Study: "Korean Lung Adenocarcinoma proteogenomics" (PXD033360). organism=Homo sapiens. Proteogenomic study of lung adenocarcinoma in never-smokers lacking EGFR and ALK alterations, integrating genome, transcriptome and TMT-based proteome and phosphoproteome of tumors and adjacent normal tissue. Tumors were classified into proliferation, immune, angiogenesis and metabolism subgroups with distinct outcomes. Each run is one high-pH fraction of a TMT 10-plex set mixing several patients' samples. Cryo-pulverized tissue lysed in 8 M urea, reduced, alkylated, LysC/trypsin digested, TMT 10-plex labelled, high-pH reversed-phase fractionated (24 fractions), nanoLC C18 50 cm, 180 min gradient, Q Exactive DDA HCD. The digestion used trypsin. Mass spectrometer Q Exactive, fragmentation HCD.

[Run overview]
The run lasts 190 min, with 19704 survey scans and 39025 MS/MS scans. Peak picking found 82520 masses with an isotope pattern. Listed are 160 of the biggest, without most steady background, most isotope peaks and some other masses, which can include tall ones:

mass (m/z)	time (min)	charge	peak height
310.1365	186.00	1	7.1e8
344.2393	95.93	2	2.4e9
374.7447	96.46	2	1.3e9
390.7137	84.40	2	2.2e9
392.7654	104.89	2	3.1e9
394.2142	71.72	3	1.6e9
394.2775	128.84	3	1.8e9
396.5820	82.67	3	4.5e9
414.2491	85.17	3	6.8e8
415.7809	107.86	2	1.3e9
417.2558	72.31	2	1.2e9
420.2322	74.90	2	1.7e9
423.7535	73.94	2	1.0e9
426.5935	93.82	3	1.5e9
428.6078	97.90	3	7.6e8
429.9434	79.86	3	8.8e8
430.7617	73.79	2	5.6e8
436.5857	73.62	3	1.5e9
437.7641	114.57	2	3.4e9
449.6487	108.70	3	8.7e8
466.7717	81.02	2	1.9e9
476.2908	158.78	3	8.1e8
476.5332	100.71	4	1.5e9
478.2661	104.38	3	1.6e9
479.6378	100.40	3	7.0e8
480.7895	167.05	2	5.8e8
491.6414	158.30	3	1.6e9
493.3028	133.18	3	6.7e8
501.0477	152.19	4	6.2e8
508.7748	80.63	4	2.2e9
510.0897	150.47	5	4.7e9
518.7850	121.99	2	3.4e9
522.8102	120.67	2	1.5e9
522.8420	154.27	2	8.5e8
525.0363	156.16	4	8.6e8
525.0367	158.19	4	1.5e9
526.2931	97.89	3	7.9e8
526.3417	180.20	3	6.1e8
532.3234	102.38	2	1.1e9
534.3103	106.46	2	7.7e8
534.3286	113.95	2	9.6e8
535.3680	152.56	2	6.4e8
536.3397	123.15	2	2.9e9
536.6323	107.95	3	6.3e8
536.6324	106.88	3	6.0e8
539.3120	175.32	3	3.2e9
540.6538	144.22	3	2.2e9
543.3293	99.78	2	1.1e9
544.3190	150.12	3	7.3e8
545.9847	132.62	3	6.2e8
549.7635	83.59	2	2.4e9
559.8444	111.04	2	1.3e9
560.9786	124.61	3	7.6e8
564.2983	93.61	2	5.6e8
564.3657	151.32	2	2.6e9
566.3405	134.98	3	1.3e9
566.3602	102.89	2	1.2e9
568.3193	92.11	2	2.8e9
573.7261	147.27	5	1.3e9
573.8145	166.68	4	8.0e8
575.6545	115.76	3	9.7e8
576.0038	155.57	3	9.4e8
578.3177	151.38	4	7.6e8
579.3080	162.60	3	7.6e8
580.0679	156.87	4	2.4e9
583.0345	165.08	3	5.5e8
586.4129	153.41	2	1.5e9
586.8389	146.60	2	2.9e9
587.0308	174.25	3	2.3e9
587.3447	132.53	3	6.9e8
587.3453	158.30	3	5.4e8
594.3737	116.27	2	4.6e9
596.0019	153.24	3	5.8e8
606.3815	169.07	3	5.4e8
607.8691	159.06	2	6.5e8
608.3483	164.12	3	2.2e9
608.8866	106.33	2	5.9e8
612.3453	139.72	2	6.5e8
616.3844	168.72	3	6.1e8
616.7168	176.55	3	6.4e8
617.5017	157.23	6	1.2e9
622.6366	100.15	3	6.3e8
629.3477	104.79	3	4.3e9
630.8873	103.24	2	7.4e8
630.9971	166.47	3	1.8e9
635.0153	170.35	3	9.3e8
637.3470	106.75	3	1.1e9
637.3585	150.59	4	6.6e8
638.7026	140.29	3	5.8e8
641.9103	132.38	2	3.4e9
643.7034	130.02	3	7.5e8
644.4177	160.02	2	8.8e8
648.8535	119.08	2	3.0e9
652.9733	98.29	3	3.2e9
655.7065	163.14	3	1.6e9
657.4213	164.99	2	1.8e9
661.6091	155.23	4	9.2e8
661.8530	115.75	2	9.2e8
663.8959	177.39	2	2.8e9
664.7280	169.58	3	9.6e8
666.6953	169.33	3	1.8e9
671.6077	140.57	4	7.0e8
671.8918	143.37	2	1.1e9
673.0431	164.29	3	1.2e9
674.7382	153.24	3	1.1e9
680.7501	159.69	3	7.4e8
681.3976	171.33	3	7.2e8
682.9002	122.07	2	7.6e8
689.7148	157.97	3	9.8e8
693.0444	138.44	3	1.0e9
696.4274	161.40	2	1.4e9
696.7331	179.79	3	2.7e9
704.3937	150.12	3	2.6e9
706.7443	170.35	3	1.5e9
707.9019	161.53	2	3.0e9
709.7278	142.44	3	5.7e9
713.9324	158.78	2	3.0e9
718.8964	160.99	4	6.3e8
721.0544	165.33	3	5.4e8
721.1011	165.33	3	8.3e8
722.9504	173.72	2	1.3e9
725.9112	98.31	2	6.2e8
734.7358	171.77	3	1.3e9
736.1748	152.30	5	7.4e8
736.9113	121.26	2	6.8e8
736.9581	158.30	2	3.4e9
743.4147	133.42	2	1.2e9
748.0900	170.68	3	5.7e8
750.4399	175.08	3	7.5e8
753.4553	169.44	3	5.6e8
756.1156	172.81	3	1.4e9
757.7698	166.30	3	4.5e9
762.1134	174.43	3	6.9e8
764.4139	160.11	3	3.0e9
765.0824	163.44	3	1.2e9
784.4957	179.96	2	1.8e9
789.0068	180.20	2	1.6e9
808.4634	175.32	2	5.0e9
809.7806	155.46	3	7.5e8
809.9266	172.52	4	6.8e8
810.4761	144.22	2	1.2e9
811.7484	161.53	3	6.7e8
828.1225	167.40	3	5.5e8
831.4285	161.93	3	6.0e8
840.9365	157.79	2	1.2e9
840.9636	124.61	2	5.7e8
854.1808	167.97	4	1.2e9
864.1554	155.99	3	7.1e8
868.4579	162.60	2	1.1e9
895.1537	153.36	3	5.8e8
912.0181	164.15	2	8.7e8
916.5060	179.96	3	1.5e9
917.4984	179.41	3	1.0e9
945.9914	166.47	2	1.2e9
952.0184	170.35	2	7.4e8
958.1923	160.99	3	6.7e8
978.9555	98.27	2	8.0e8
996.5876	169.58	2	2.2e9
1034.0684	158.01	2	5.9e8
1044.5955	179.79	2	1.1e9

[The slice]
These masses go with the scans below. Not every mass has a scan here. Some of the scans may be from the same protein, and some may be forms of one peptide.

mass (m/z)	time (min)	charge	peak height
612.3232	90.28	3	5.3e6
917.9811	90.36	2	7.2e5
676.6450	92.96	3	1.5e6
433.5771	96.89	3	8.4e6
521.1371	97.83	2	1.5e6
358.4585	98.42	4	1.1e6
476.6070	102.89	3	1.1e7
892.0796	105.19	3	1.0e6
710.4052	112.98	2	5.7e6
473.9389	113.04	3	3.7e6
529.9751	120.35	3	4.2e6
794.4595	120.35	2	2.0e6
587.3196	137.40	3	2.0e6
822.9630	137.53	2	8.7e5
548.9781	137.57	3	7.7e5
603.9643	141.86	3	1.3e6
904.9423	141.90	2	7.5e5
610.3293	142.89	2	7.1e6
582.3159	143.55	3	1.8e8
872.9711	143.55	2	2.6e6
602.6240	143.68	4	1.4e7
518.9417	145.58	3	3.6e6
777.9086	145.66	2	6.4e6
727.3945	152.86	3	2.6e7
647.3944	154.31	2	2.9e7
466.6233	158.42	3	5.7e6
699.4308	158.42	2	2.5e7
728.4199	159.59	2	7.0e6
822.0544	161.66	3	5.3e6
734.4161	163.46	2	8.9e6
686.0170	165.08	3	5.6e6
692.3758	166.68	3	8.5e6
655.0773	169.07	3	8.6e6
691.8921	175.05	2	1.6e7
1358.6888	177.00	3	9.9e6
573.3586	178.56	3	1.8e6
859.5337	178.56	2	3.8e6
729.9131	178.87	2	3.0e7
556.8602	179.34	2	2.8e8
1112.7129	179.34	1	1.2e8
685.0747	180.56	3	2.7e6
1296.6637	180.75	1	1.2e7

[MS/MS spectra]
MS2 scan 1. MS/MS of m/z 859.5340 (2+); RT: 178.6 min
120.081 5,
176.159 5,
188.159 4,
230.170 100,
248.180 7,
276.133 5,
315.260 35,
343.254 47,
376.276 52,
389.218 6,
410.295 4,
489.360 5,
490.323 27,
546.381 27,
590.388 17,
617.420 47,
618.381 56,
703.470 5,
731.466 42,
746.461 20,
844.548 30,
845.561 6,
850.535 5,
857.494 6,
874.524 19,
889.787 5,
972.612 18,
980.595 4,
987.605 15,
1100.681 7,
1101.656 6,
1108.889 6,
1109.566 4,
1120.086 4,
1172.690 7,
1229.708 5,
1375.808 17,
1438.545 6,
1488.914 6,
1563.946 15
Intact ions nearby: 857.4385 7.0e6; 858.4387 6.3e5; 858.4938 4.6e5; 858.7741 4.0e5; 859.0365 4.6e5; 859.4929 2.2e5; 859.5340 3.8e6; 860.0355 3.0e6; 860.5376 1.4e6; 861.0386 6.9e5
Top hit: [TMT6plex]-IIQFIQEQLK[TMT6plex]
Confidence in the match: 99%
Peaks accounted for: immonium F (120.081) | tag ion (230.170) | int(QF) (276.133) | a1 (315.260) | b1 (343.254) | y1 (376.276) | int(IQF) (389.218) | y2 (489.360) | y3 (617.420) | a4 (703.470) | b4 (731.466) | y4 (746.461) | b5 (844.548) | precursor-H2O 2+ (850.535) | y5-NH3 (857.494) | y5 (874.524) | b6 (972.612) | y6 (987.605) | b7 (1101.656) | b8 (1229.708) | y9 (1375.808)

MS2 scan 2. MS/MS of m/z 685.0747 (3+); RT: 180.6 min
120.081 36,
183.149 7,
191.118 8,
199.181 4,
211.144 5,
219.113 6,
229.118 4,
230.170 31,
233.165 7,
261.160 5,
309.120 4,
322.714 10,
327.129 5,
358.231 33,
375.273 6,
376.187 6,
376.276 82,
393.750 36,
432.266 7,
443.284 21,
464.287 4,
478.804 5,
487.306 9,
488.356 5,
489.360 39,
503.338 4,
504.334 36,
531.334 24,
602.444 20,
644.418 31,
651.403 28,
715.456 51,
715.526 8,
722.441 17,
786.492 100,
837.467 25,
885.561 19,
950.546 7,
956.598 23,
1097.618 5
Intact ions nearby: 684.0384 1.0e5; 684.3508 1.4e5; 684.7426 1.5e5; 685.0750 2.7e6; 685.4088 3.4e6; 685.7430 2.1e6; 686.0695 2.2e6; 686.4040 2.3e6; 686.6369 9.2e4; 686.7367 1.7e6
Top hit: [TMT6plex]-TTVLAAVAFLDAFQK[TMT6plex]
Confidence in the match: 99%
Peaks accounted for: immonium F (120.081) | int(AF-CO) (191.118) | int(AF) (219.113) | int(LD) (229.118) | tag ion (230.170) | int(FL-CO) (233.165) | int(FL) (261.160) | int(FLD) (376.187) | y1 (376.276) | b2 (432.266) | y2-NH3 (487.306) | a3 (503.338) | y2 (504.334) | b3 (531.334) | b4 (644.418) | y3 (651.403) | b5 (715.456) | y4 (722.441) | b6 (786.492) | y5 (837.467) | b7 (885.561) | y6 (950.546) | b8 (956.598) | y7 (1097.618)

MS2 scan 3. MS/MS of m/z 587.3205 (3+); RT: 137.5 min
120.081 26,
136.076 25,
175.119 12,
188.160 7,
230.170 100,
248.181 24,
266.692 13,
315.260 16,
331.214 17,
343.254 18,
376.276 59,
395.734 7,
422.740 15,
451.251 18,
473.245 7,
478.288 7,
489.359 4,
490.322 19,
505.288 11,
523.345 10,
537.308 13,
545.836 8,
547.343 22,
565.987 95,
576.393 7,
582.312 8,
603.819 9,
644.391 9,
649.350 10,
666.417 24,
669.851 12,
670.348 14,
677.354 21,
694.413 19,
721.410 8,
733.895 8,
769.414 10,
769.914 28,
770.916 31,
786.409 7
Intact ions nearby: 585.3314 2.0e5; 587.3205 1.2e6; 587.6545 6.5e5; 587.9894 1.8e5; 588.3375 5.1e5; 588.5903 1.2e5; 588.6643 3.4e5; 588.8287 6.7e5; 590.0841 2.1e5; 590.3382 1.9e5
Top hit: [TMT6plex]-IFGFM[Oxidation]EEERK[TMT6plex]
Confidence in the match: 99%
Peaks accounted for: immonium F (120.081) | tag ion (230.170) | y2 2+ (266.692) | a1 (315.260) | y3 2+ (331.214) | b1 (343.254) | y1 (376.276) | y4 2+ (395.734) | y5-H2O 2+ (451.251) | b2 (490.322) | b3 (547.343) | precursor-CH4SO 3+ (565.987) | y3-NH3 (644.391) | a4 (666.417) | b4 (694.413)

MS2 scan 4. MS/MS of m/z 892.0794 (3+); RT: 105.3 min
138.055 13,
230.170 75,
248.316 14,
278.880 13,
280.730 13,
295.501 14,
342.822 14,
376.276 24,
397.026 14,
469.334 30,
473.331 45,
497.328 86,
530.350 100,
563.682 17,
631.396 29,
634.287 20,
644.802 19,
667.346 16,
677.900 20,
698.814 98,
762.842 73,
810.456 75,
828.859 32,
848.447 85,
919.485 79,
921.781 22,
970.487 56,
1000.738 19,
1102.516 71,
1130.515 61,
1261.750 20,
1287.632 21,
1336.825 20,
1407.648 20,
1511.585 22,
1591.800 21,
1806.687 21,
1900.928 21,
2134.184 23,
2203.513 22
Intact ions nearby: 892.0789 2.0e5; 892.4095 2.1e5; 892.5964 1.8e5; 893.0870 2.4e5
Top hit: [TMT6plex]-GPLPTDC[Carbamidomethyl]C[Carbamidomethyl]HEQC[Carbamidomethyl]AAGC[Carbamidomethyl]TGPK[TMT6plex]
Confidence in the match: 99%
Peaks accounted for: tag ion (230.170) | y1 (376.276) | a3 (469.334) | y2 (473.331) | b3 (497.328) | y3 (530.350) | y4 (631.396) | b9 2+ (634.287) | b10 2+ (698.814) | b11 2+ (762.842) | b6 (810.456) | y6 (848.447) | y7 (919.485) | b7 (970.487) | a8 (1102.516) | b8 (1130.515) | y11 (1407.648)

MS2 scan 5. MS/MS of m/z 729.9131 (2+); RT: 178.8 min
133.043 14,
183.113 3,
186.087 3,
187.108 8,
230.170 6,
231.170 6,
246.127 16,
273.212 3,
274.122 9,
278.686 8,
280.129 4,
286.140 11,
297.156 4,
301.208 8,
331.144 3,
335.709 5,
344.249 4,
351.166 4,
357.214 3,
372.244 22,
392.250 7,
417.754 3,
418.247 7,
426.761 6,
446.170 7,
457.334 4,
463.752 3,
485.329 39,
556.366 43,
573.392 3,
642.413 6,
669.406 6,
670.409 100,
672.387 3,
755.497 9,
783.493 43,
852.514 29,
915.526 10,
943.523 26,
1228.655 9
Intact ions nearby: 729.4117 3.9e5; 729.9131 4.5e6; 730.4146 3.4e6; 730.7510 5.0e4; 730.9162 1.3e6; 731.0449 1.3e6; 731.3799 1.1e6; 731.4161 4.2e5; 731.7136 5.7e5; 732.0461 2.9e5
Top hit: [TMT6plex]-AALANLC[Carbamidomethyl]IGDVI
Confidence in the match: 99%
Peaks accounted for: immonium C(cam) (133.043) | int(AN) (186.087) | tag ion (230.170) | y2 (231.170) | int(LC[Carbamidomethyl]-CO) (246.127) | a1 (273.212) | int(LC[Carbamidomethyl]) (274.122) | int(IGD) (286.140) | b1 (301.208) | int(C[Carbamidomethyl]IG) (331.144) | a2 (344.249) | b2 (372.244) | int(C[Carbamidomethyl]IGD) (446.170) | a3 (457.334) | b3 (485.329) | b4 (556.366) | a5 (642.413) | b5 (670.409) | a6 (755.497) | b6 (783.493) | a7 (915.526) | b7 (943.523) | b10 (1228.655)

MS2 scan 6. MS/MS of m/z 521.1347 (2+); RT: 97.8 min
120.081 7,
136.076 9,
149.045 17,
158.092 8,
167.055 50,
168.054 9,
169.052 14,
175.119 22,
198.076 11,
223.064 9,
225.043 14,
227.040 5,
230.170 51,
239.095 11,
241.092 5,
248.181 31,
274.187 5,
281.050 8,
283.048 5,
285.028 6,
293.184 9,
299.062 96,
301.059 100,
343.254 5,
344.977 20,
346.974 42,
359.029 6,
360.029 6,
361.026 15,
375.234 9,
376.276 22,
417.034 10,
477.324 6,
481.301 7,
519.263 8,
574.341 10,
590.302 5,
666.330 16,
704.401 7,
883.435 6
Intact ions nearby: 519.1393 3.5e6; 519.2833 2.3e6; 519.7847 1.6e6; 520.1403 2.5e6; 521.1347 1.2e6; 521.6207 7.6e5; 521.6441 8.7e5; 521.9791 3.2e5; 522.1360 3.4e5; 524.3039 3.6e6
Top hit: no reliable match

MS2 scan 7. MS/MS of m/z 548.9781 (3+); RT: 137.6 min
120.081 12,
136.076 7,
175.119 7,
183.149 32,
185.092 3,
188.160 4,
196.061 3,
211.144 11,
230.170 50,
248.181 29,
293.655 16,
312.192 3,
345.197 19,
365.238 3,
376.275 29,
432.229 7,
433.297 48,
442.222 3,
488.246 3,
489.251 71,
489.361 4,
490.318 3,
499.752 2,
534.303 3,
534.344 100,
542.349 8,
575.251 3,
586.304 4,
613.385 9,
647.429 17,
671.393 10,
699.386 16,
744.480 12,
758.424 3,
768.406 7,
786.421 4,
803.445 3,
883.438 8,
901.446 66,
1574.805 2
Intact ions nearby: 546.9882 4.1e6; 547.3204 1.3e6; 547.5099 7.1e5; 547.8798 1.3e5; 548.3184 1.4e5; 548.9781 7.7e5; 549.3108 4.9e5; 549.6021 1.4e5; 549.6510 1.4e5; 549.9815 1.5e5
Top hit: [TMT6plex]-DSGPLSDPITGK[TMT6plex]
Confidence in the match: 99%
Peaks accounted for: int(PL-CO) (183.149) | int(PL) (211.144) | tag ion (230.170) | int(PIT) (312.192) | b1 (345.197) | y1 (376.275) | b2 (432.229) | y2 (433.297) | b3 (489.251) | y3 (534.344) | b4 (586.304) | y4 (647.429) | a5 (671.393) | b5 (699.386) | y5 (744.480) | a6 (758.424) | b6-H2O (768.406) | b6 (786.421) | b7-H2O (883.438) | b7 (901.446)

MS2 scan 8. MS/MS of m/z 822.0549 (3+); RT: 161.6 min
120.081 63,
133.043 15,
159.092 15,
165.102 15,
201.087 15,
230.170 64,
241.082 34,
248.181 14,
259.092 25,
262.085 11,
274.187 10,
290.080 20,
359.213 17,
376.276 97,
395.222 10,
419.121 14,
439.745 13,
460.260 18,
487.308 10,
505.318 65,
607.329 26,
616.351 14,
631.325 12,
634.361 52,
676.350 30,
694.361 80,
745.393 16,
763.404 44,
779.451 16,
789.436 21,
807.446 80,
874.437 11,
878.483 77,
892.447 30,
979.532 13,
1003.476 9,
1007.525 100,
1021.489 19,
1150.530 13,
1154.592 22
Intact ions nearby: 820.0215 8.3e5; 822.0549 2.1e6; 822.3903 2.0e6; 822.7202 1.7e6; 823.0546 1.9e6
Top hit: [TMT6plex]-ETFSLAEFC[Carbamidomethyl]EEEEEEK[TMT6plex]
Confidence in the match: 99%
Peaks accounted for: immonium F (120.081) | immonium C(cam) (133.043) | int(AE) (201.087) | tag ion (230.170) | int(EE-H2O) (241.082) | int(EE) (259.092) | int(C[Carbamidomethyl]E-CO) (262.085) | int(C[Carbamidomethyl]E) (290.080) | b1 (359.213) | y1 (376.276) | int(C[Carbamidomethyl]EE) (419.121) | b2 (460.260) | y2-H2O (487.308) | y2 (505.318) | b3 (607.329) | y3-H2O (616.351) | y3 (634.361) | b4-H2O (676.350) | b4 (694.361) | y4-H2O (745.393) | y4 (763.404) | a5 (779.451) | b5-H2O (789.436) | b5 (807.446) | y5-H2O (874.437) | b6 (878.483) | y5 (892.447) | a7 (979.532) | y6-H2O (1003.476) | b7 (1007.525) | y6 (1021.489) | y7 (1150.530) | b8 (1154.592)

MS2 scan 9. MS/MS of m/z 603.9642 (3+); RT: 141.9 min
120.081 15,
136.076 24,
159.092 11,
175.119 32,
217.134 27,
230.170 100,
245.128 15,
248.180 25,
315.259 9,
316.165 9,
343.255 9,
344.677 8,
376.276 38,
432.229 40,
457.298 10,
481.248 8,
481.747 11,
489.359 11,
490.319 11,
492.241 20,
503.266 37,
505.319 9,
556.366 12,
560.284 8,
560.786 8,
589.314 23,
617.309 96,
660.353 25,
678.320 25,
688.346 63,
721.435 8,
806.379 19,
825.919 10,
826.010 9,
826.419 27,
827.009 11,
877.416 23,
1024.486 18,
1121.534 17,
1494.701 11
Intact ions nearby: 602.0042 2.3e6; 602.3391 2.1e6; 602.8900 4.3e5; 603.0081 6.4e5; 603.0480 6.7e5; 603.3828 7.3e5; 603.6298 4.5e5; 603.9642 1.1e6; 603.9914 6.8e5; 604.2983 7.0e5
Top hit: [TMT6plex]-SDANAPFAQWSTER at M+1
Confidence in the match: 99%
Peaks accounted for: immonium F (120.081) | immonium W (159.092) | y1 (175.119) | int(PF-CO) (217.134) | tag ion (230.170) | int(PF) (245.128) | int(APF) (316.165) | b2 (432.229) | y4 (492.241) | b3 (503.266) | a4 (589.314) | b4 (617.309) | a5 (660.353) | y5 (678.320) | b5 (688.346) | y6 (806.379) | y7 (877.416) | y8 (1024.486) | y9 (1121.534)

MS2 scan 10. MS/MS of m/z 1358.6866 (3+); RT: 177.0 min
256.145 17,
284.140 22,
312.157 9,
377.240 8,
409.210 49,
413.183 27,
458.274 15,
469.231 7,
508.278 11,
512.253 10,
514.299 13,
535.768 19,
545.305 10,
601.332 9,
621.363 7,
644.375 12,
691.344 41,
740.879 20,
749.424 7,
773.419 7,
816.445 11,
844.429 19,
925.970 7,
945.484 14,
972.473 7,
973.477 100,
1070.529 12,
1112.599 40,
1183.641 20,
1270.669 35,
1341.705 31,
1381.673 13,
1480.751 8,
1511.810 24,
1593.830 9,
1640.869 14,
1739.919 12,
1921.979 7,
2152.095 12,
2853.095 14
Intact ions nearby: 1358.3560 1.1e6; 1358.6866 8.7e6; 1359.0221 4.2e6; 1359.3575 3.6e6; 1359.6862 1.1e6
Top hit: [TMT6plex]-FHSGWEPPVDVLQEAPWEVEGLASAPIEEVSPVSR at M+1
Confidence in the match: 99%
Peaks accounted for: int(PW-CO) (256.145) | int(PW) (284.140) | int(PVD) (312.157) | b1 (377.240) | int(PPVD) (409.210) | int(WEP) (413.183) | y4 (458.274) | int(PIEE) (469.231) | y9 2+ (508.278) | int(PWEV) (512.253) | b2 (514.299) | b7 2+ (535.768) | y5 (545.305) | b3 (601.332) | int(PPVDVL) (621.363) | y6 (644.375) | b10 2+ (691.344) | b11 2+ (740.879) | y7 (773.419) | b5 (844.429) | b14 2+ (925.970) | a6 (945.484) | b6 (973.477) | b7 (1070.529) | y10 (1112.599) | y11 (1183.641) | y12 (1270.669) | y13 (1341.705) | b10 (1381.673) | b11 (1480.751) | y15 (1511.810) | b12 (1593.830) | y16 (1640.869) | y17 (1739.919) | b15 (1921.979) | y20 (2152.095)

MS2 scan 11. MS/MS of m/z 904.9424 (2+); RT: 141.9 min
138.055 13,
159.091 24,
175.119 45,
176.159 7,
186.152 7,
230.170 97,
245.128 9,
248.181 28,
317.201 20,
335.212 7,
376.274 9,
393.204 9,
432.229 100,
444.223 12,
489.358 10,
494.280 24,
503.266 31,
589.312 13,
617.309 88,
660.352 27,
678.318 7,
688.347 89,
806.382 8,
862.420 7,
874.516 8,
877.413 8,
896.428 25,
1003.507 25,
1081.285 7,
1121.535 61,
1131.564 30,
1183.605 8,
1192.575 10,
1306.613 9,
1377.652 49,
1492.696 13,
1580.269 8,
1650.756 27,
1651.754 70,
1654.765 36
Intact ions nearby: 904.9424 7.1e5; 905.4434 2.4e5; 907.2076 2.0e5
Top hit: [TMT6plex]-SDANAPFAQWSTER
Confidence in the match: 99%
Peaks accounted for: immonium W (159.091) | y1 (175.119) | tag ion (230.170) | int(PF) (245.128) | b1 (317.201) | b2 (432.229) | int(PFAQ) (444.223) | b3 (503.266) | a4 (589.312) | b4 (617.309) | a5 (660.352) | y5 (678.318) | b5 (688.347) | y6 (806.382) | y7 (877.413) | precursor-NH3 2+ (896.428) | b8 (1003.507) | y9 (1121.535) | b9 (1131.564) | y10 (1192.575) | y11 (1306.613) | y12 (1377.652) | y13 (1492.696)

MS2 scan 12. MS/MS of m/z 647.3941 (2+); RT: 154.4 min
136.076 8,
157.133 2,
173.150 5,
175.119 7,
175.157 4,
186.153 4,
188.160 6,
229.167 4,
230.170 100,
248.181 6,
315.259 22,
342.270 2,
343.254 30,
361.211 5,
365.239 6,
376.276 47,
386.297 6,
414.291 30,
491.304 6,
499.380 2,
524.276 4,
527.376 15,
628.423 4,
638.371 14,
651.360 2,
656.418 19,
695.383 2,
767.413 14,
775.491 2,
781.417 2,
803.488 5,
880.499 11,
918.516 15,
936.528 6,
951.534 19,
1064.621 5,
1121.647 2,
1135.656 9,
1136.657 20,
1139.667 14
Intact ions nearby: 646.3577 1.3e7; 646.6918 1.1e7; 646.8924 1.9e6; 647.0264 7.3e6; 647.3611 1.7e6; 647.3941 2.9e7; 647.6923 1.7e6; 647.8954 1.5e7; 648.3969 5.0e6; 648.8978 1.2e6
Top hit: [TMT6plex]-IALEFDK[TMT6plex]
Confidence in the match: 99%
Peaks accounted for: tag ion (230.170) | a1 (315.259) | b1 (343.254) | y1 (376.276) | a2 (386.297) | b2 (414.291) | y2 (491.304) | a3 (499.380) | b3 (527.376) | a4 (628.423) | y3 (638.371) | b4 (656.418) | y4 (767.413) | a5 (775.491) | b5 (803.488) | y5 (880.499) | b6 (918.516) | y6 (951.534)

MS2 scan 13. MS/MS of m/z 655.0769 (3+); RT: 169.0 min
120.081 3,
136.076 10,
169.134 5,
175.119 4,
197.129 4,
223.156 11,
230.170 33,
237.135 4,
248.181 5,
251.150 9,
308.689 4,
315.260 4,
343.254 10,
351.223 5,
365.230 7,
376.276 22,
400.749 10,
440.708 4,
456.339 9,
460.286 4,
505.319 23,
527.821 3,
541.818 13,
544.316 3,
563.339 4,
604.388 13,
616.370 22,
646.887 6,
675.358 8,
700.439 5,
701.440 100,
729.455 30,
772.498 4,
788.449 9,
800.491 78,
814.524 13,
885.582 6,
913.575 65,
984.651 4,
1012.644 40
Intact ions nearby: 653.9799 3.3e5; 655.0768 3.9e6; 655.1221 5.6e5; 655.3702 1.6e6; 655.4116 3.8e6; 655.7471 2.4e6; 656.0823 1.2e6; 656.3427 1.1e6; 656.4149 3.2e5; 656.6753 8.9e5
Top hit: [TMT6plex]-ILC[Carbamidomethyl]LALVHLPVEK[TMT6plex]
Confidence in the match: 99%
Peaks accounted for: int(PV-CO) (169.134) | int(PV) (197.129) | int(HL-CO) (223.156) | tag ion (230.170) | int(VH) (237.135) | int(HL) (251.150) | a1 (315.260) | b1 (343.254) | y4 2+ (351.223) | y1 (376.276) | b2 (456.339) | y2 (505.319) | y3 (604.388) | b3 (616.370) | y4 (701.440) | b4 (729.455) | a5 (772.498) | b5 (800.491) | y5 (814.524) | a6 (885.582) | b6 (913.575) | a7 (984.651) | b7 (1012.644)

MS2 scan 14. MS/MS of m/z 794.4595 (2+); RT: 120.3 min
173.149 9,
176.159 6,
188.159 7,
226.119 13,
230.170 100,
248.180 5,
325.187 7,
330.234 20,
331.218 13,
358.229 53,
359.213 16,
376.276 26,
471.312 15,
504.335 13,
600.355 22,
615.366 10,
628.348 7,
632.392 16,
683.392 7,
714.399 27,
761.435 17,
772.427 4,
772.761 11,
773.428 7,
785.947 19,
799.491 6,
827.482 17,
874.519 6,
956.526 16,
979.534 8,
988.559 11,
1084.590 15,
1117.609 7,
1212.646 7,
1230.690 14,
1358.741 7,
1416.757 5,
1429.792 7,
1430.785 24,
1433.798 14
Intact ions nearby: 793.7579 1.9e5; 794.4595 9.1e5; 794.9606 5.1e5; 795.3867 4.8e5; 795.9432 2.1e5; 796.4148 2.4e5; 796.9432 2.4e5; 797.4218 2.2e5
Top hit: [TMT6plex]-QLENLEQQK[TMT6plex]
Confidence in the match: 99%
Peaks accounted for: tag ion (230.170) | a1 (330.234) | b1 (358.229) | y1 (376.276) | b2 (471.312) | y2 (504.335) | b3 (600.355) | y3-NH3 (615.366) | y3 (632.392) | b4 (714.399) | y4 (761.435) | precursor-NH3 2+ (785.947) | a5 (799.491) | b5 (827.482) | y5 (874.519) | b6 (956.526) | y6 (988.559) | b7 (1084.590) | y7 (1117.609) | b8 (1212.646) | y8 (1230.690)

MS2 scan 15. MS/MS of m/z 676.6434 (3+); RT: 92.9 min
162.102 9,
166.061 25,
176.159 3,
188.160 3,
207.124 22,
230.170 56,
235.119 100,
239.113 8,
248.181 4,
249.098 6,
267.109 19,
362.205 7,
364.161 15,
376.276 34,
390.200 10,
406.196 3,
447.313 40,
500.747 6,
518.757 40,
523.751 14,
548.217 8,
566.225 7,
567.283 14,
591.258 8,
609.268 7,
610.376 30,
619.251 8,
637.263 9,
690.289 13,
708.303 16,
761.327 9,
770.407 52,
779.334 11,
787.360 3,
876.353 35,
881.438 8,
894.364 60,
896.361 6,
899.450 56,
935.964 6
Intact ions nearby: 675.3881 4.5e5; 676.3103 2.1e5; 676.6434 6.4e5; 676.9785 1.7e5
Top hit: no confident match

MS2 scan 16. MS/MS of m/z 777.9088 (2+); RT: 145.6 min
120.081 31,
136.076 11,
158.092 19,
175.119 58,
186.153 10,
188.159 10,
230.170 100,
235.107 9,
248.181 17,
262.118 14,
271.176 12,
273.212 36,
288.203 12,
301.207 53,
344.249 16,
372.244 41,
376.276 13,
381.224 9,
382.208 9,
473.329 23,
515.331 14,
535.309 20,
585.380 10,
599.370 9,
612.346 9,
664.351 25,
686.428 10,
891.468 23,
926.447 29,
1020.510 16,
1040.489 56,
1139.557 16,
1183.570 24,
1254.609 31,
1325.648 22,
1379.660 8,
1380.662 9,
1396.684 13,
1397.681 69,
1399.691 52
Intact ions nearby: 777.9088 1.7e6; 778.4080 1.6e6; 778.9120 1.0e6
Top hit: [TMT6plex]-AAYEDFNVQLR
Confidence in the match: 99%
Peaks accounted for: immonium F (120.081) | immonium Y (136.076) | y1-NH3 (158.092) | y1 (175.119) | tag ion (230.170) | int(AY) (235.107) | int(FN) (262.118) | y2-NH3 (271.176) | a1 (273.212) | y2 (288.203) | b1 (301.207) | a2 (344.249) | b2 (372.244) | y4 (515.331) | b3 (535.309) | y5-NH3 (612.346) | b4 (664.351) | y7 (891.468) | b6 (926.447) | y8 (1020.510) | b7 (1040.489) | b8 (1139.557) | y9 (1183.570) | y10 (1254.609)

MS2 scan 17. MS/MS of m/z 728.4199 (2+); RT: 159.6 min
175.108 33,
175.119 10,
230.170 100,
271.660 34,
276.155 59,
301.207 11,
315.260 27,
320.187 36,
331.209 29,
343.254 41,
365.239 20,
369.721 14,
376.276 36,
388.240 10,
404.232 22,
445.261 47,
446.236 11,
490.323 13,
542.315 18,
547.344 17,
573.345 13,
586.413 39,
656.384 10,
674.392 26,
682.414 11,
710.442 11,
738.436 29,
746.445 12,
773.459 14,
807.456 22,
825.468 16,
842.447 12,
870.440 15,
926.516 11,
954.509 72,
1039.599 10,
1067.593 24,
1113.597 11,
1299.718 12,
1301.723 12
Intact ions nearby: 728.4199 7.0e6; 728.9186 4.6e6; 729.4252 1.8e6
Top hit: [TMT6plex]-LFGYC[Carbamidomethyl]PLK[TMT6plex]
Confidence in the match: 90%
Peaks accounted for: tag ion (230.170) | a1 (315.260) | b1 (343.254) | y1 (376.276) | b2 (490.323) | b3 (547.344) | y3 (586.413) | y4 (746.445) | a5 (842.447) | b5 (870.440) | y7 (1113.597)

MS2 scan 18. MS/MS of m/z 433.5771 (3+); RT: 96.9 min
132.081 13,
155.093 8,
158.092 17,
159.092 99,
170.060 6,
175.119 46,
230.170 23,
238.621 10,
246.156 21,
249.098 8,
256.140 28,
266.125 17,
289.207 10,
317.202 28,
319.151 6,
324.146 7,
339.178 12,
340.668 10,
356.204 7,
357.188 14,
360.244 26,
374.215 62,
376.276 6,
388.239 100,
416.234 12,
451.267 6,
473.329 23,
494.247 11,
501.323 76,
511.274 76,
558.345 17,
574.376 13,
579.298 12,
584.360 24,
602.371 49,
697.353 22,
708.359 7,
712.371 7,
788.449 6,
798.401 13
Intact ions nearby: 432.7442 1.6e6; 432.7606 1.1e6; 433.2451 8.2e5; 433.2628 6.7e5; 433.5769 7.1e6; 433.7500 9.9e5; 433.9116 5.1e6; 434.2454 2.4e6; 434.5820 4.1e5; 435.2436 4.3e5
Top hit: [TMT6plex]-SALTWHQAR
Confidence in the match: 99%
Peaks accounted for: y1-NH3 (158.092) | immonium W (159.092) | y1 (175.119) | tag ion (230.170) | y2 (246.156) | y4 2+ (256.140) | int(HQ) (266.125) | a1 (289.207) | b1 (317.202) | int(WH) (324.146) | y5-NH3 2+ (340.668) | y3-H2O (356.204) | y3-NH3 (357.188) | a2 (360.244) | y3 (374.215) | b2 (388.239) | a3 (473.329) | y4-NH3 (494.247) | b3 (501.323) | y4 (511.274) | a4 (574.376) | b4-H2O (584.360) | b4 (602.371) | y5 (697.353) | b5 (788.449) | y6 (798.401)

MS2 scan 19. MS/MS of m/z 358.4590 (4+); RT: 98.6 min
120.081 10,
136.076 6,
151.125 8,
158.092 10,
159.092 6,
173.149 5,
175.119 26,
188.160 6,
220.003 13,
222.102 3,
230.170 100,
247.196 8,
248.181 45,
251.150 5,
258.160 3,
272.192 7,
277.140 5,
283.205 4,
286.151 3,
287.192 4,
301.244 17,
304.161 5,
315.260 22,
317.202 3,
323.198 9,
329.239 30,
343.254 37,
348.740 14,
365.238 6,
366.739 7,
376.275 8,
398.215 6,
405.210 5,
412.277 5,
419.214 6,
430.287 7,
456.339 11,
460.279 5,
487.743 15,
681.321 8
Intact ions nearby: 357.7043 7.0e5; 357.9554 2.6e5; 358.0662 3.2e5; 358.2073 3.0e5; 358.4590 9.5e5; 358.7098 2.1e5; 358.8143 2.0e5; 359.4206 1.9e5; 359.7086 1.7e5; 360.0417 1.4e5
Top hit: [TMT6plex]-LLHRFETER at M+1
Confidence in the match: 99%
Peaks accounted for: immonium F (120.081) | y1-NH3 (158.092) | y1 (175.119) | tag ion (230.170) | y2-H2O (286.151) | y2 (304.161) | a1 (315.260) | b1 (343.254) | b4-NH3 2+ (366.739) | y3 (405.210) | y6 2+ (419.214) | b2 (456.339) | y7 2+ (487.743) | y5 (681.321)

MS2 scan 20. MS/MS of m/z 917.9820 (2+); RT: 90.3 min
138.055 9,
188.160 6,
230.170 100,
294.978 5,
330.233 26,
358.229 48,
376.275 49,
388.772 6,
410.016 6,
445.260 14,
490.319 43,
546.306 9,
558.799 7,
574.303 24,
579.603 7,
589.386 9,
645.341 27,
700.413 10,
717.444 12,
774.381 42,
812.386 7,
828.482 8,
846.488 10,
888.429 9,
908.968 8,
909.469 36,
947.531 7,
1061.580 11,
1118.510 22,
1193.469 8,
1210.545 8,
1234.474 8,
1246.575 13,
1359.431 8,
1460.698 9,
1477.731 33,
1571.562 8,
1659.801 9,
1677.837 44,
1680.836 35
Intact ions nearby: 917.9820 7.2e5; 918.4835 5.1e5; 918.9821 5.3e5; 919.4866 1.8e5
Top hit: [TMT6plex]-QSEAENTEQVNK[TMT6plex]
Confidence in the match: 99%
Peaks accounted for: tag ion (230.170) | a1 (330.233) | b1 (358.229) | y1 (376.275) | b2 (445.260) | y2 (490.319) | a3 (546.306) | b3 (574.303) | y3 (589.386) | b4 (645.341) | y4-NH3 (700.413) | y4 (717.444) | b5 (774.381) | y5-H2O (828.482) | y5 (846.488) | b6 (888.429) | precursor-H2O 2+ (908.968) | precursor-NH3 2+ (909.469) | y6 (947.531) | y7 (1061.580) | b8 (1118.510) | b9 (1246.575) | y11-NH3 (1460.698) | y11 (1477.731)

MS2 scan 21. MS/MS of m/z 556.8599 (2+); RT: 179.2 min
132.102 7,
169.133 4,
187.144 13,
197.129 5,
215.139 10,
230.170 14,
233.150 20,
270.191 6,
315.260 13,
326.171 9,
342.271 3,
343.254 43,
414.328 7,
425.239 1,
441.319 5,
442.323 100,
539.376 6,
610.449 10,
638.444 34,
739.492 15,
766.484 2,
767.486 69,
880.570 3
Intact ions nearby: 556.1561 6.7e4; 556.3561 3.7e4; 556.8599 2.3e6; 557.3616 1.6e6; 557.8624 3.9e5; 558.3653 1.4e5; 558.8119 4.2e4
Top hit: [TMT6plex]-IVPVEITI
Confidence in the match: 99%
Peaks accounted for: y1 (132.102) | int(VP-CO) (169.133) | int(VP) (197.129) | y2-H2O (215.139) | tag ion (230.170) | y2 (233.150) | a1 (315.260) | int(PVE) (326.171) | b1 (343.254) | a2 (414.328) | int(VPVE) (425.239) | b2 (442.323) | b3 (539.376) | a4 (610.449) | b4 (638.444) | a5 (739.492) | b5 (767.486) | b6 (880.570)

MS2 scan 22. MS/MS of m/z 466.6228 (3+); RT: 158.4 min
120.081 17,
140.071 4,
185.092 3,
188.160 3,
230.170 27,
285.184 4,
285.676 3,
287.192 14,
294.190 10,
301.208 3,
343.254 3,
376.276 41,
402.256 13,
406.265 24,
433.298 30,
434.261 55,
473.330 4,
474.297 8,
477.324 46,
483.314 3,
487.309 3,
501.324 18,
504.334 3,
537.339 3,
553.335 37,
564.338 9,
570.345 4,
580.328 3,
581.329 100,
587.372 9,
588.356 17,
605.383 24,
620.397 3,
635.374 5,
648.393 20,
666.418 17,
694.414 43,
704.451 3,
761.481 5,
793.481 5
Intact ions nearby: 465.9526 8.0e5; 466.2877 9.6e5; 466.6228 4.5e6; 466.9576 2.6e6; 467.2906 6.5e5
Top hit: [TMT6plex]-GFFLVQTK[TMT6plex]
Confidence in the match: 99%
Peaks accounted for: immonium F (120.081) | tag ion (230.170) | b1 (287.192) | y3-H2O 2+ (294.190) | y1 (376.276) | a2 (406.265) | b2 (434.261) | y6-NH3 2+ (474.297) | y2 (477.324) | a3 (553.335) | b3 (581.329) | y3-H2O (587.372) | y3-NH3 (588.356) | y3 (605.383) | a4 (666.418) | b4 (694.414) | y4 (704.451) | b5 (793.481)

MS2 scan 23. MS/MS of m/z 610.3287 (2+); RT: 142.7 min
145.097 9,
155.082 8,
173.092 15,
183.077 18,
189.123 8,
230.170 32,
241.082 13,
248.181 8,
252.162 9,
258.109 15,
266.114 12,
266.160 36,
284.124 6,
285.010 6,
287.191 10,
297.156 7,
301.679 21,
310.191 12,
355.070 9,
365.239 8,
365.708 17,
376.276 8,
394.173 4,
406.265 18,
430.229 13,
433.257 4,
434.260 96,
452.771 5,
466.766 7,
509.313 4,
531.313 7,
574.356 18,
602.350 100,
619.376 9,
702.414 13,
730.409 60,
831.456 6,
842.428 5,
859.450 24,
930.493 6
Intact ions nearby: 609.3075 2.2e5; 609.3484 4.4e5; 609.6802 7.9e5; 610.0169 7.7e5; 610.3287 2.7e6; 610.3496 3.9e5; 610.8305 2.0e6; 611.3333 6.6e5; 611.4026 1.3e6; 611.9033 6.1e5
Top hit: [TMT6plex]-GFPAQEATAV
Confidence in the match: 99%
Peaks accounted for: int(AT-CO) (145.097) | int(AT-H2O) (155.082) | int(AT) (173.092) | y2 (189.123) | tag ion (230.170) | int(QE) (258.109) | b1 (287.191) | int(PAQ) (297.156) | a2 (406.265) | b2 (434.260) | b3 (531.313) | a4 (574.356) | b4 (602.350) | a5 (702.414) | b5 (730.409) | a6 (831.456) | b6-NH3 (842.428) | b6 (859.450) | b7 (930.493)

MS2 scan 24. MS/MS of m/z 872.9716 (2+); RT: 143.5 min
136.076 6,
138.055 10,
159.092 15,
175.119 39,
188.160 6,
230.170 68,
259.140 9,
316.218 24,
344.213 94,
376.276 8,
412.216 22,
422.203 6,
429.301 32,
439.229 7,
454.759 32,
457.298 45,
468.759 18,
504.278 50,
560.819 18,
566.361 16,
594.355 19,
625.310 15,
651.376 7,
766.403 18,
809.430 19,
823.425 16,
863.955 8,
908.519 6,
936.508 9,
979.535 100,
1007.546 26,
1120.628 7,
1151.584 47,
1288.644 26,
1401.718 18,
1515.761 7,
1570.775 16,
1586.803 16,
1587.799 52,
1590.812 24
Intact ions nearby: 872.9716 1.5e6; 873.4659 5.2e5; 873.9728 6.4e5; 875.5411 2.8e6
Top hit: [TMT6plex]-NLHGDGIALWYTR
Confidence in the match: 99%
Peaks accounted for: immonium Y (136.076) | immonium W (159.092) | y1 (175.119) | tag ion (230.170) | y2-NH3 (259.140) | a1 (316.218) | b1 (344.213) | b6 2+ (412.216) | y3-NH3 (422.203) | a2 (429.301) | y3 (439.229) | b2 (457.298) | b7 2+ (468.759) | b8 2+ (504.278) | b9 2+ (560.819) | a3 (566.361) | b3 (594.355) | y4 (625.310) | b4 (651.376) | b5 (766.403) | y6 (809.430) | b6 (823.425) | a7 (908.519) | b7 (936.508) | y8 (979.535) | b8 (1007.546) | b9 (1120.628) | y10 (1151.584) | y11 (1288.644) | y12 (1401.718)

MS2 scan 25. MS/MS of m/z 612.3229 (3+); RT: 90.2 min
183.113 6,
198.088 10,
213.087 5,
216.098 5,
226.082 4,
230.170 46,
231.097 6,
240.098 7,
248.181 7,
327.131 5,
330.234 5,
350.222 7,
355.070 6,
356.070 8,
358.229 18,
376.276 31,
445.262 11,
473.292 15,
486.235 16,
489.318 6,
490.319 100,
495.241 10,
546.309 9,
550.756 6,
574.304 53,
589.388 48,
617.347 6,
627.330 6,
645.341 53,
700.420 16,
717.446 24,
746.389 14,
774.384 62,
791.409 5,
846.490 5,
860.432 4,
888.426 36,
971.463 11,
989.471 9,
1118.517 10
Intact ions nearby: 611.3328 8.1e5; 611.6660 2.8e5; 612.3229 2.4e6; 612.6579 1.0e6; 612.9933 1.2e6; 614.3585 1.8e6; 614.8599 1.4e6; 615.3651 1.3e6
Same neutral mass as scan 20, in a different charge state and at about the same time. Shared peaks include that scan's b5, b6, b8, y1, y2, y3, y4 and y5.
Top hit: [TMT6plex]-QSEAENTEQVNK[TMT6plex]
Confidence in the match: 99%
Peaks accounted for: int(NT-H2O) (198.088) | int(TE-H2O) (213.087) | int(NT) (216.098) | tag ion (230.170) | int(TE) (231.097) | a1 (330.234) | b1 (358.229) | y1 (376.276) | b2 (445.262) | y2-NH3 (473.292) | y2 (490.319) | a3 (546.309) | b3 (574.304) | y3 (589.388) | a4 (617.347) | b4-H2O (627.330) | b4 (645.341) | y4-NH3 (700.420) | y4 (717.446) | a5 (746.389) | b5 (774.384) | y5 (846.490) | a6 (860.432) | b6 (888.426) | b7-H2O (971.463) | b7 (989.471) | b8 (1118.517)

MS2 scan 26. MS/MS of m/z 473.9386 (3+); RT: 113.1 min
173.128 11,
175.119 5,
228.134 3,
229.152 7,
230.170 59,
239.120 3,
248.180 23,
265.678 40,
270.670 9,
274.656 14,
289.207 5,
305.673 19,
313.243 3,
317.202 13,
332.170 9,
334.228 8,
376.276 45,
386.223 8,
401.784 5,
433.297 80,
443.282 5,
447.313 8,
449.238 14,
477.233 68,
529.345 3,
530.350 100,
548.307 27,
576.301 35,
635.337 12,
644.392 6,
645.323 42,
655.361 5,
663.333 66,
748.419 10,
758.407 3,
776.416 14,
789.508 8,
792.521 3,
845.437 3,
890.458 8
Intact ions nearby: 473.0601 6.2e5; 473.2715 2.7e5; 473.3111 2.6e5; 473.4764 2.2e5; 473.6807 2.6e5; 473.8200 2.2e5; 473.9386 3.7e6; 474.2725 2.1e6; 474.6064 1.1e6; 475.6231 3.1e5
Top hit: [TMT6plex]-SC[Carbamidomethyl]VSLNPGK[TMT6plex]
Confidence in the match: 99%
Peaks accounted for: int(LN) (228.134) | tag ion (230.170) | y3 2+ (265.678) | a1 (289.207) | b1 (317.202) | y1 (376.276) | y2 (433.297) | a2 (449.238) | b2 (477.233) | y3 (530.350) | a3 (548.307) | b3 (576.301) | a4 (635.337) | y4 (644.392) | b4-H2O (645.323) | b4 (663.333) | a5 (748.419) | b5-H2O (758.407) | b5 (776.416) | b6 (890.458)

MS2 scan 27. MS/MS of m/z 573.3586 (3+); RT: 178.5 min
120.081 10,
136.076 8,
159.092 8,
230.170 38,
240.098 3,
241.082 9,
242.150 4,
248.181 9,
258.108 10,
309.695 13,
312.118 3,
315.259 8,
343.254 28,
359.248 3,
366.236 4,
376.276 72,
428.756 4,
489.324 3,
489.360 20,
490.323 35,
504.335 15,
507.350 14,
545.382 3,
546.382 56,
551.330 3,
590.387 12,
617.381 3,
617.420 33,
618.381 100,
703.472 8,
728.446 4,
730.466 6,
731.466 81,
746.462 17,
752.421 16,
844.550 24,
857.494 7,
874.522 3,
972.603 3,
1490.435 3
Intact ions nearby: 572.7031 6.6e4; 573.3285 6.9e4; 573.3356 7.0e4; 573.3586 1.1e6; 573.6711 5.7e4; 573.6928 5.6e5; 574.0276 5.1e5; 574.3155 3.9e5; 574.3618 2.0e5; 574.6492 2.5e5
Same neutral mass as scan 1, in a different charge state and at about the same time. The peaks in common include that scan's b4, b5, b6, y1, y2, y3, y4 and y5.
Top hit: [TMT6plex]-IIQFIQEQLK[TMT6plex]
Confidence in the match: 99%
Peaks accounted for: immonium F (120.081) | tag ion (230.170) | int(QE-H2O) (240.098) | int(IQ) (242.150) | int(QE) (258.108) | a1 (315.259) | b1 (343.254) | y1-NH3 (359.248) | y1 (376.276) | y5-H2O 2+ (428.756) | y2 (489.360) | y3 (617.420) | a4 (703.472) | y4-H2O (728.446) | b4 (731.466) | y4 (746.462) | b5 (844.550) | y5-NH3 (857.494) | y5 (874.522) | b6 (972.603)

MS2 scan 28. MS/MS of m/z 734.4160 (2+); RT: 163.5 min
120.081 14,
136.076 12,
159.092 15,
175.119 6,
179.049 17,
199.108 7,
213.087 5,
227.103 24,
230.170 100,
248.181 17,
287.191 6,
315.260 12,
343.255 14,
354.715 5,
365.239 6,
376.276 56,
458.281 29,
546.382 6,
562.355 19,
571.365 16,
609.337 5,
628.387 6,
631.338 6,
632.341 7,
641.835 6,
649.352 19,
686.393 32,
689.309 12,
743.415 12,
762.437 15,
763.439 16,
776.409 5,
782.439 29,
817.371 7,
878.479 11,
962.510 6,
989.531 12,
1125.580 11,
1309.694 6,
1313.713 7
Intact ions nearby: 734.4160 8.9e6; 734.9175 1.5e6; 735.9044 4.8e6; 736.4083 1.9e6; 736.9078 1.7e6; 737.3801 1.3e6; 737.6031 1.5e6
Top hit: [TMT6plex]-LDLDGYWK[TMT6plex]
Confidence in the match: 99%
Peaks accounted for: immonium Y (136.076) | immonium W (159.092) | tag ion (230.170) | a1 (315.260) | b1 (343.255) | y1 (376.276) | b2 (458.281) | y2 (562.355) | b3 (571.365) | b4 (686.393) | b5 (743.415) | y4 (782.439) | y7 (1125.580)

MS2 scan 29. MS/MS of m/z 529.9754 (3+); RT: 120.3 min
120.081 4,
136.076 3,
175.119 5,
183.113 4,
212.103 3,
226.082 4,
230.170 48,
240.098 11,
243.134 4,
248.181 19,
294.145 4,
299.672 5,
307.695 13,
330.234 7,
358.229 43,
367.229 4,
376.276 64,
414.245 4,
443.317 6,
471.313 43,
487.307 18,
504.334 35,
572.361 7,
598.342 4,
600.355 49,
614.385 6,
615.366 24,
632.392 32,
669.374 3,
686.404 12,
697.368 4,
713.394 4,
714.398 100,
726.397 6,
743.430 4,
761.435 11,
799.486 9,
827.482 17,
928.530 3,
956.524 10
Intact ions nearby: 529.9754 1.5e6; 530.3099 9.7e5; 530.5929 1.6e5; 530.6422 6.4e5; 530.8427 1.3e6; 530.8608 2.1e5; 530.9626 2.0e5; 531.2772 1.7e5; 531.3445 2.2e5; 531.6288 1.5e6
Same neutral mass as scan 14, at another charge and at about the same time. Shared peaks include that scan's b3, b4, b5, b6, y1, y2, y3 and y4.
Top hit: [TMT6plex]-QLENLEQQK[TMT6plex]
Confidence in the match: 99%
Peaks accounted for: tag ion (230.170) | int(LE) (243.134) | a1 (330.234) | b1 (358.229) | y1 (376.276) | a2 (443.317) | b2 (471.313) | y2-NH3 (487.307) | y2 (504.334) | a3 (572.361) | b3 (600.355) | y3-H2O (614.385) | y3-NH3 (615.366) | y3 (632.392) | a4 (686.404) | b4-NH3 (697.368) | b4 (714.398) | y4-H2O (743.430) | y4 (761.435) | a5 (799.486) | b5 (827.482) | a6 (928.530) | b6 (956.524)

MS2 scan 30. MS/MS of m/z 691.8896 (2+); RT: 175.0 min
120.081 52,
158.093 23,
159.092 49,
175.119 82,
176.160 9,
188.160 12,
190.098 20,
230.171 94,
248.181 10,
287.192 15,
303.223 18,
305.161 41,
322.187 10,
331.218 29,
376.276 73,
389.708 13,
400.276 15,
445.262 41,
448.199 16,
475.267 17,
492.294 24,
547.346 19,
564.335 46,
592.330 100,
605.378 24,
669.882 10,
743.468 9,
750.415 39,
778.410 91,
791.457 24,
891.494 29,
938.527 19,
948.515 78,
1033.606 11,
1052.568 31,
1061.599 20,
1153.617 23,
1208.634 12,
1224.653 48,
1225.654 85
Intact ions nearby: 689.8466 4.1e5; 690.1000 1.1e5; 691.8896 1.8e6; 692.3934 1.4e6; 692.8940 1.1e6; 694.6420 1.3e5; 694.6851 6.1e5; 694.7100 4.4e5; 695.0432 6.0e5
Top hit: [TMT6plex]-TNFWIGLFR
Confidence in the match: 99%
Peaks accounted for: immonium F (120.081) | y1-NH3 (158.093) | immonium W (159.092) | y1 (175.119) | tag ion (230.171) | a1 (303.223) | y2-NH3 (305.161) | y2 (322.187) | b1 (331.218) | b2 (445.262) | int(NFW) (448.199) | y4-NH3 (475.267) | y4 (492.294) | a3 (564.335) | b3 (592.330) | y5 (605.378) | a4 (750.415) | b4 (778.410) | y6 (791.457) | b5 (891.494) | y7 (938.527) | b6 (948.515) | a7 (1033.606) | y8 (1052.568) | b7 (1061.599)

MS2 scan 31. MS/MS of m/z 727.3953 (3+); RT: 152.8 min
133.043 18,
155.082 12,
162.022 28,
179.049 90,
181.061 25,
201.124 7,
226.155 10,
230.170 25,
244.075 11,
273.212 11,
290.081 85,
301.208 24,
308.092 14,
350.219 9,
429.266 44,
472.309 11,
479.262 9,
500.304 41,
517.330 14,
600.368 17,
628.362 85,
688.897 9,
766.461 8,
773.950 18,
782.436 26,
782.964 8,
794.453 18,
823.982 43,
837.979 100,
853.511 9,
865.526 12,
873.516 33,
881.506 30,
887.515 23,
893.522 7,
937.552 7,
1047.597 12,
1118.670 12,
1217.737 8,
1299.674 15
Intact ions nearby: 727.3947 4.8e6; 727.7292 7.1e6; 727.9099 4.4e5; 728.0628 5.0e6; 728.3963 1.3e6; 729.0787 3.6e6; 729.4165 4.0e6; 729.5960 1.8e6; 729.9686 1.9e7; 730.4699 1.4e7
Top hit: [TMT6plex]-AQAQPGVPLRELGQVVEC[Carbamidomethyl]
Confidence in the match: 99%
Peaks accounted for: immonium C(cam) (133.043) | int(PG) (155.082) | y1 (179.049) | tag ion (230.170) | a1 (273.212) | y2-H2O (290.081) | b1 (301.208) | y2 (308.092) | b2 (429.266) | a3 (472.309) | b3 (500.304) | a4 (600.368) | b4 (628.362) | b11 2+ (688.897) | b13 2+ (773.950) | b6 (782.436) | b14 2+ (837.979) | a7 (853.511) | b7 (881.506) | b15 2+ (887.515) | y11 (1299.674)

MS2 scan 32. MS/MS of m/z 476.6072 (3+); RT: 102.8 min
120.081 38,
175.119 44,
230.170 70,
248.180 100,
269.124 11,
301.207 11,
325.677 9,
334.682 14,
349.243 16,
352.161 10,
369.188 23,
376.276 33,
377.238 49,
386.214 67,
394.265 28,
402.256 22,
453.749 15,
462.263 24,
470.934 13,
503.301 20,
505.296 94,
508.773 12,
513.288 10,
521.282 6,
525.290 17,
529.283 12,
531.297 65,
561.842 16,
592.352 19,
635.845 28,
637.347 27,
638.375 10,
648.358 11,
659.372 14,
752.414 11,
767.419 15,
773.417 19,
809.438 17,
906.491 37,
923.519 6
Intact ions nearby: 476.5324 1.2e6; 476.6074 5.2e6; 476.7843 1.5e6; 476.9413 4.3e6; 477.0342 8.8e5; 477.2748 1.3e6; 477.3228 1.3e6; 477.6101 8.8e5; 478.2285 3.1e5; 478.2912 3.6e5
Top hit: [TMT6plex]-FQPGNLRPNR
Confidence in the match: 99%
Peaks accounted for: immonium F (120.081) | y1 (175.119) | tag ion (230.170) | int(PGN) (269.124) | a1 (349.243) | y3-NH3 (369.188) | b1 (377.238) | y3 (386.214) | y8-NH3 2+ (453.749) | y8 2+ (462.263) | precursor-NH3 3+ (470.934) | b2 (505.296) | b7-NH3 2+ (513.288) | y4-NH3 (525.290) | y5-NH3 (638.375) | b4 (659.372) | y6-NH3 (752.414) | b5 (773.417) | y7-NH3 (809.438) | y8-NH3 (906.491) | y8 (923.519)

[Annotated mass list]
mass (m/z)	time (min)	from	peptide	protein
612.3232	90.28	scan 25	[TMT6plex]-QSEAENTEQVNK[TMT6plex]	FAM114A2
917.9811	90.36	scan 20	[TMT6plex]-QSEAENTEQVNK[TMT6plex]	FAM114A2
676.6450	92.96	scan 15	unknown	-
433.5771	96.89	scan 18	[TMT6plex]-SALTWHQAR	MRC1
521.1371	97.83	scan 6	unknown	-
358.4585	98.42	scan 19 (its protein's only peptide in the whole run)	[TMT6plex]-LLHRFETER at M+1	INPP4B (rests on one peptide)
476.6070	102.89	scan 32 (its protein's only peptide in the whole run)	[TMT6plex]-FQPGNLRPNR	TRIM22 (rests on one peptide)
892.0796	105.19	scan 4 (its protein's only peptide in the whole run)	[TMT6plex]-GPLPTDC[Carbamidomethyl]C[Carbamidomethyl]HEQC[Carbamidomethyl]AAGC[Carbamidomethyl]TGPK[TMT6plex]	ERBB2 (rests on one peptide)
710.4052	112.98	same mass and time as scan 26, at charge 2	[TMT6plex]-SC[Carbamidomethyl]VSLNPGK[TMT6plex]	MRC1
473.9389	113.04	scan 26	[TMT6plex]-SC[Carbamidomethyl]VSLNPGK[TMT6plex]	MRC1
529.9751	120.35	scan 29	[TMT6plex]-QLENLEQQK[TMT6plex]	ATP6V1H
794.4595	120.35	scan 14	[TMT6plex]-QLENLEQQK[TMT6plex]	ATP6V1H
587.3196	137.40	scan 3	[TMT6plex]-IFGFM[Oxidation]EEERK[TMT6plex]	MRC1
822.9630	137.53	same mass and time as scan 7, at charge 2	[TMT6plex]-DSGPLSDPITGK[TMT6plex]	DHX30
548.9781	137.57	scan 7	[TMT6plex]-DSGPLSDPITGK[TMT6plex]	DHX30
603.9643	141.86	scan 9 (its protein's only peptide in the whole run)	[TMT6plex]-SDANAPFAQWSTER at M+1	PPFIBP2 (rests on one peptide)
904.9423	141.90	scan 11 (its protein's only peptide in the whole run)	[TMT6plex]-SDANAPFAQWSTER	PPFIBP2 (rests on one peptide)
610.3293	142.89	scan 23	[TMT6plex]-GFPAQEATAV	MUC5B
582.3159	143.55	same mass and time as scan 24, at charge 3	[TMT6plex]-NLHGDGIALWYTR	LMAN2
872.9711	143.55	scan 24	[TMT6plex]-NLHGDGIALWYTR	LMAN2
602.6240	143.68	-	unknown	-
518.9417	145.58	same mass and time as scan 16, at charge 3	[TMT6plex]-AAYEDFNVQLR	MUC5B
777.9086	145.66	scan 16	[TMT6plex]-AAYEDFNVQLR	MUC5B
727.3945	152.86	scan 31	[TMT6plex]-AQAQPGVPLRELGQVVEC[Carbamidomethyl]	MUC5B
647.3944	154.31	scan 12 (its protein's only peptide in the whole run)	[TMT6plex]-IALEFDK[TMT6plex]	LACTB (rests on one peptide)
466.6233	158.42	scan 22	[TMT6plex]-GFFLVQTK[TMT6plex]	RP2
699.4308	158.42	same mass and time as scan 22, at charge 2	[TMT6plex]-GFFLVQTK[TMT6plex]	RP2
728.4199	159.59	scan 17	[TMT6plex]-LFGYC[Carbamidomethyl]PLK[TMT6plex]	MRC1
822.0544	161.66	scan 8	[TMT6plex]-ETFSLAEFC[Carbamidomethyl]EEEEEEK[TMT6plex]	FAM114A2
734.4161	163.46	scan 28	[TMT6plex]-LDLDGYWK[TMT6plex]	MRC1
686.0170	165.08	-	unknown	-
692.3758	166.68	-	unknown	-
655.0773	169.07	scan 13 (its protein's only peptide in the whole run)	[TMT6plex]-ILC[Carbamidomethyl]LALVHLPVEK[TMT6plex]	LRRK2 (rests on one peptide)
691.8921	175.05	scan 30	[TMT6plex]-TNFWIGLFR	MRC1
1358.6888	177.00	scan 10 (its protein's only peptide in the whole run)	[TMT6plex]-FHSGWEPPVDVLQEAPWEVEGLASAPIEEVSPVSR at M+1	EPS8L2 (rests on one peptide)
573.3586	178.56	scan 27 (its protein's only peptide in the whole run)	[TMT6plex]-IIQFIQEQLK[TMT6plex]	VWA3B (rests on one peptide)
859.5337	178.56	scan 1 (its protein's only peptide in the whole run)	[TMT6plex]-IIQFIQEQLK[TMT6plex]	VWA3B (rests on one peptide)
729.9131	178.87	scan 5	[TMT6plex]-AALANLC[Carbamidomethyl]IGDVI	PDLIM1
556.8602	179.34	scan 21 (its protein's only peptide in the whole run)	[TMT6plex]-IVPVEITI	CMPK1 (rests on one peptide)
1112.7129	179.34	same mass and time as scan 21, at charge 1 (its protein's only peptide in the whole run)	[TMT6plex]-IVPVEITI	CMPK1 (rests on one peptide)
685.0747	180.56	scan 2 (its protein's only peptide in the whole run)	[TMT6plex]-TTVLAAVAFLDAFQK[TMT6plex]	MTSS2 (rests on one peptide)
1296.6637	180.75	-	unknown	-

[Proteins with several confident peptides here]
- Scans 3, 17, 18, 26, 28 and 30: 6 peptides of Macrophage mannose receptor 1 (MRC1, P22897). These scans cover residues 205-212, 236-244, 315-323, 959-968, 1193-1200 and 1293-1301 of its 1456 residues.
- Scans 8, 20 and 25: 2 peptides of Protein FAM114A2 (FAM114A2, Q9NRY5). These scans cover residues 288-303 and 357-368 of its 505 residues.
- Scans 16, 23 and 31: 3 peptides of Mucin-5B (MUC5B, Q9HC84). These scans cover residues 109-119, 2362-2379 and 5753-5762 of its 5762 residues.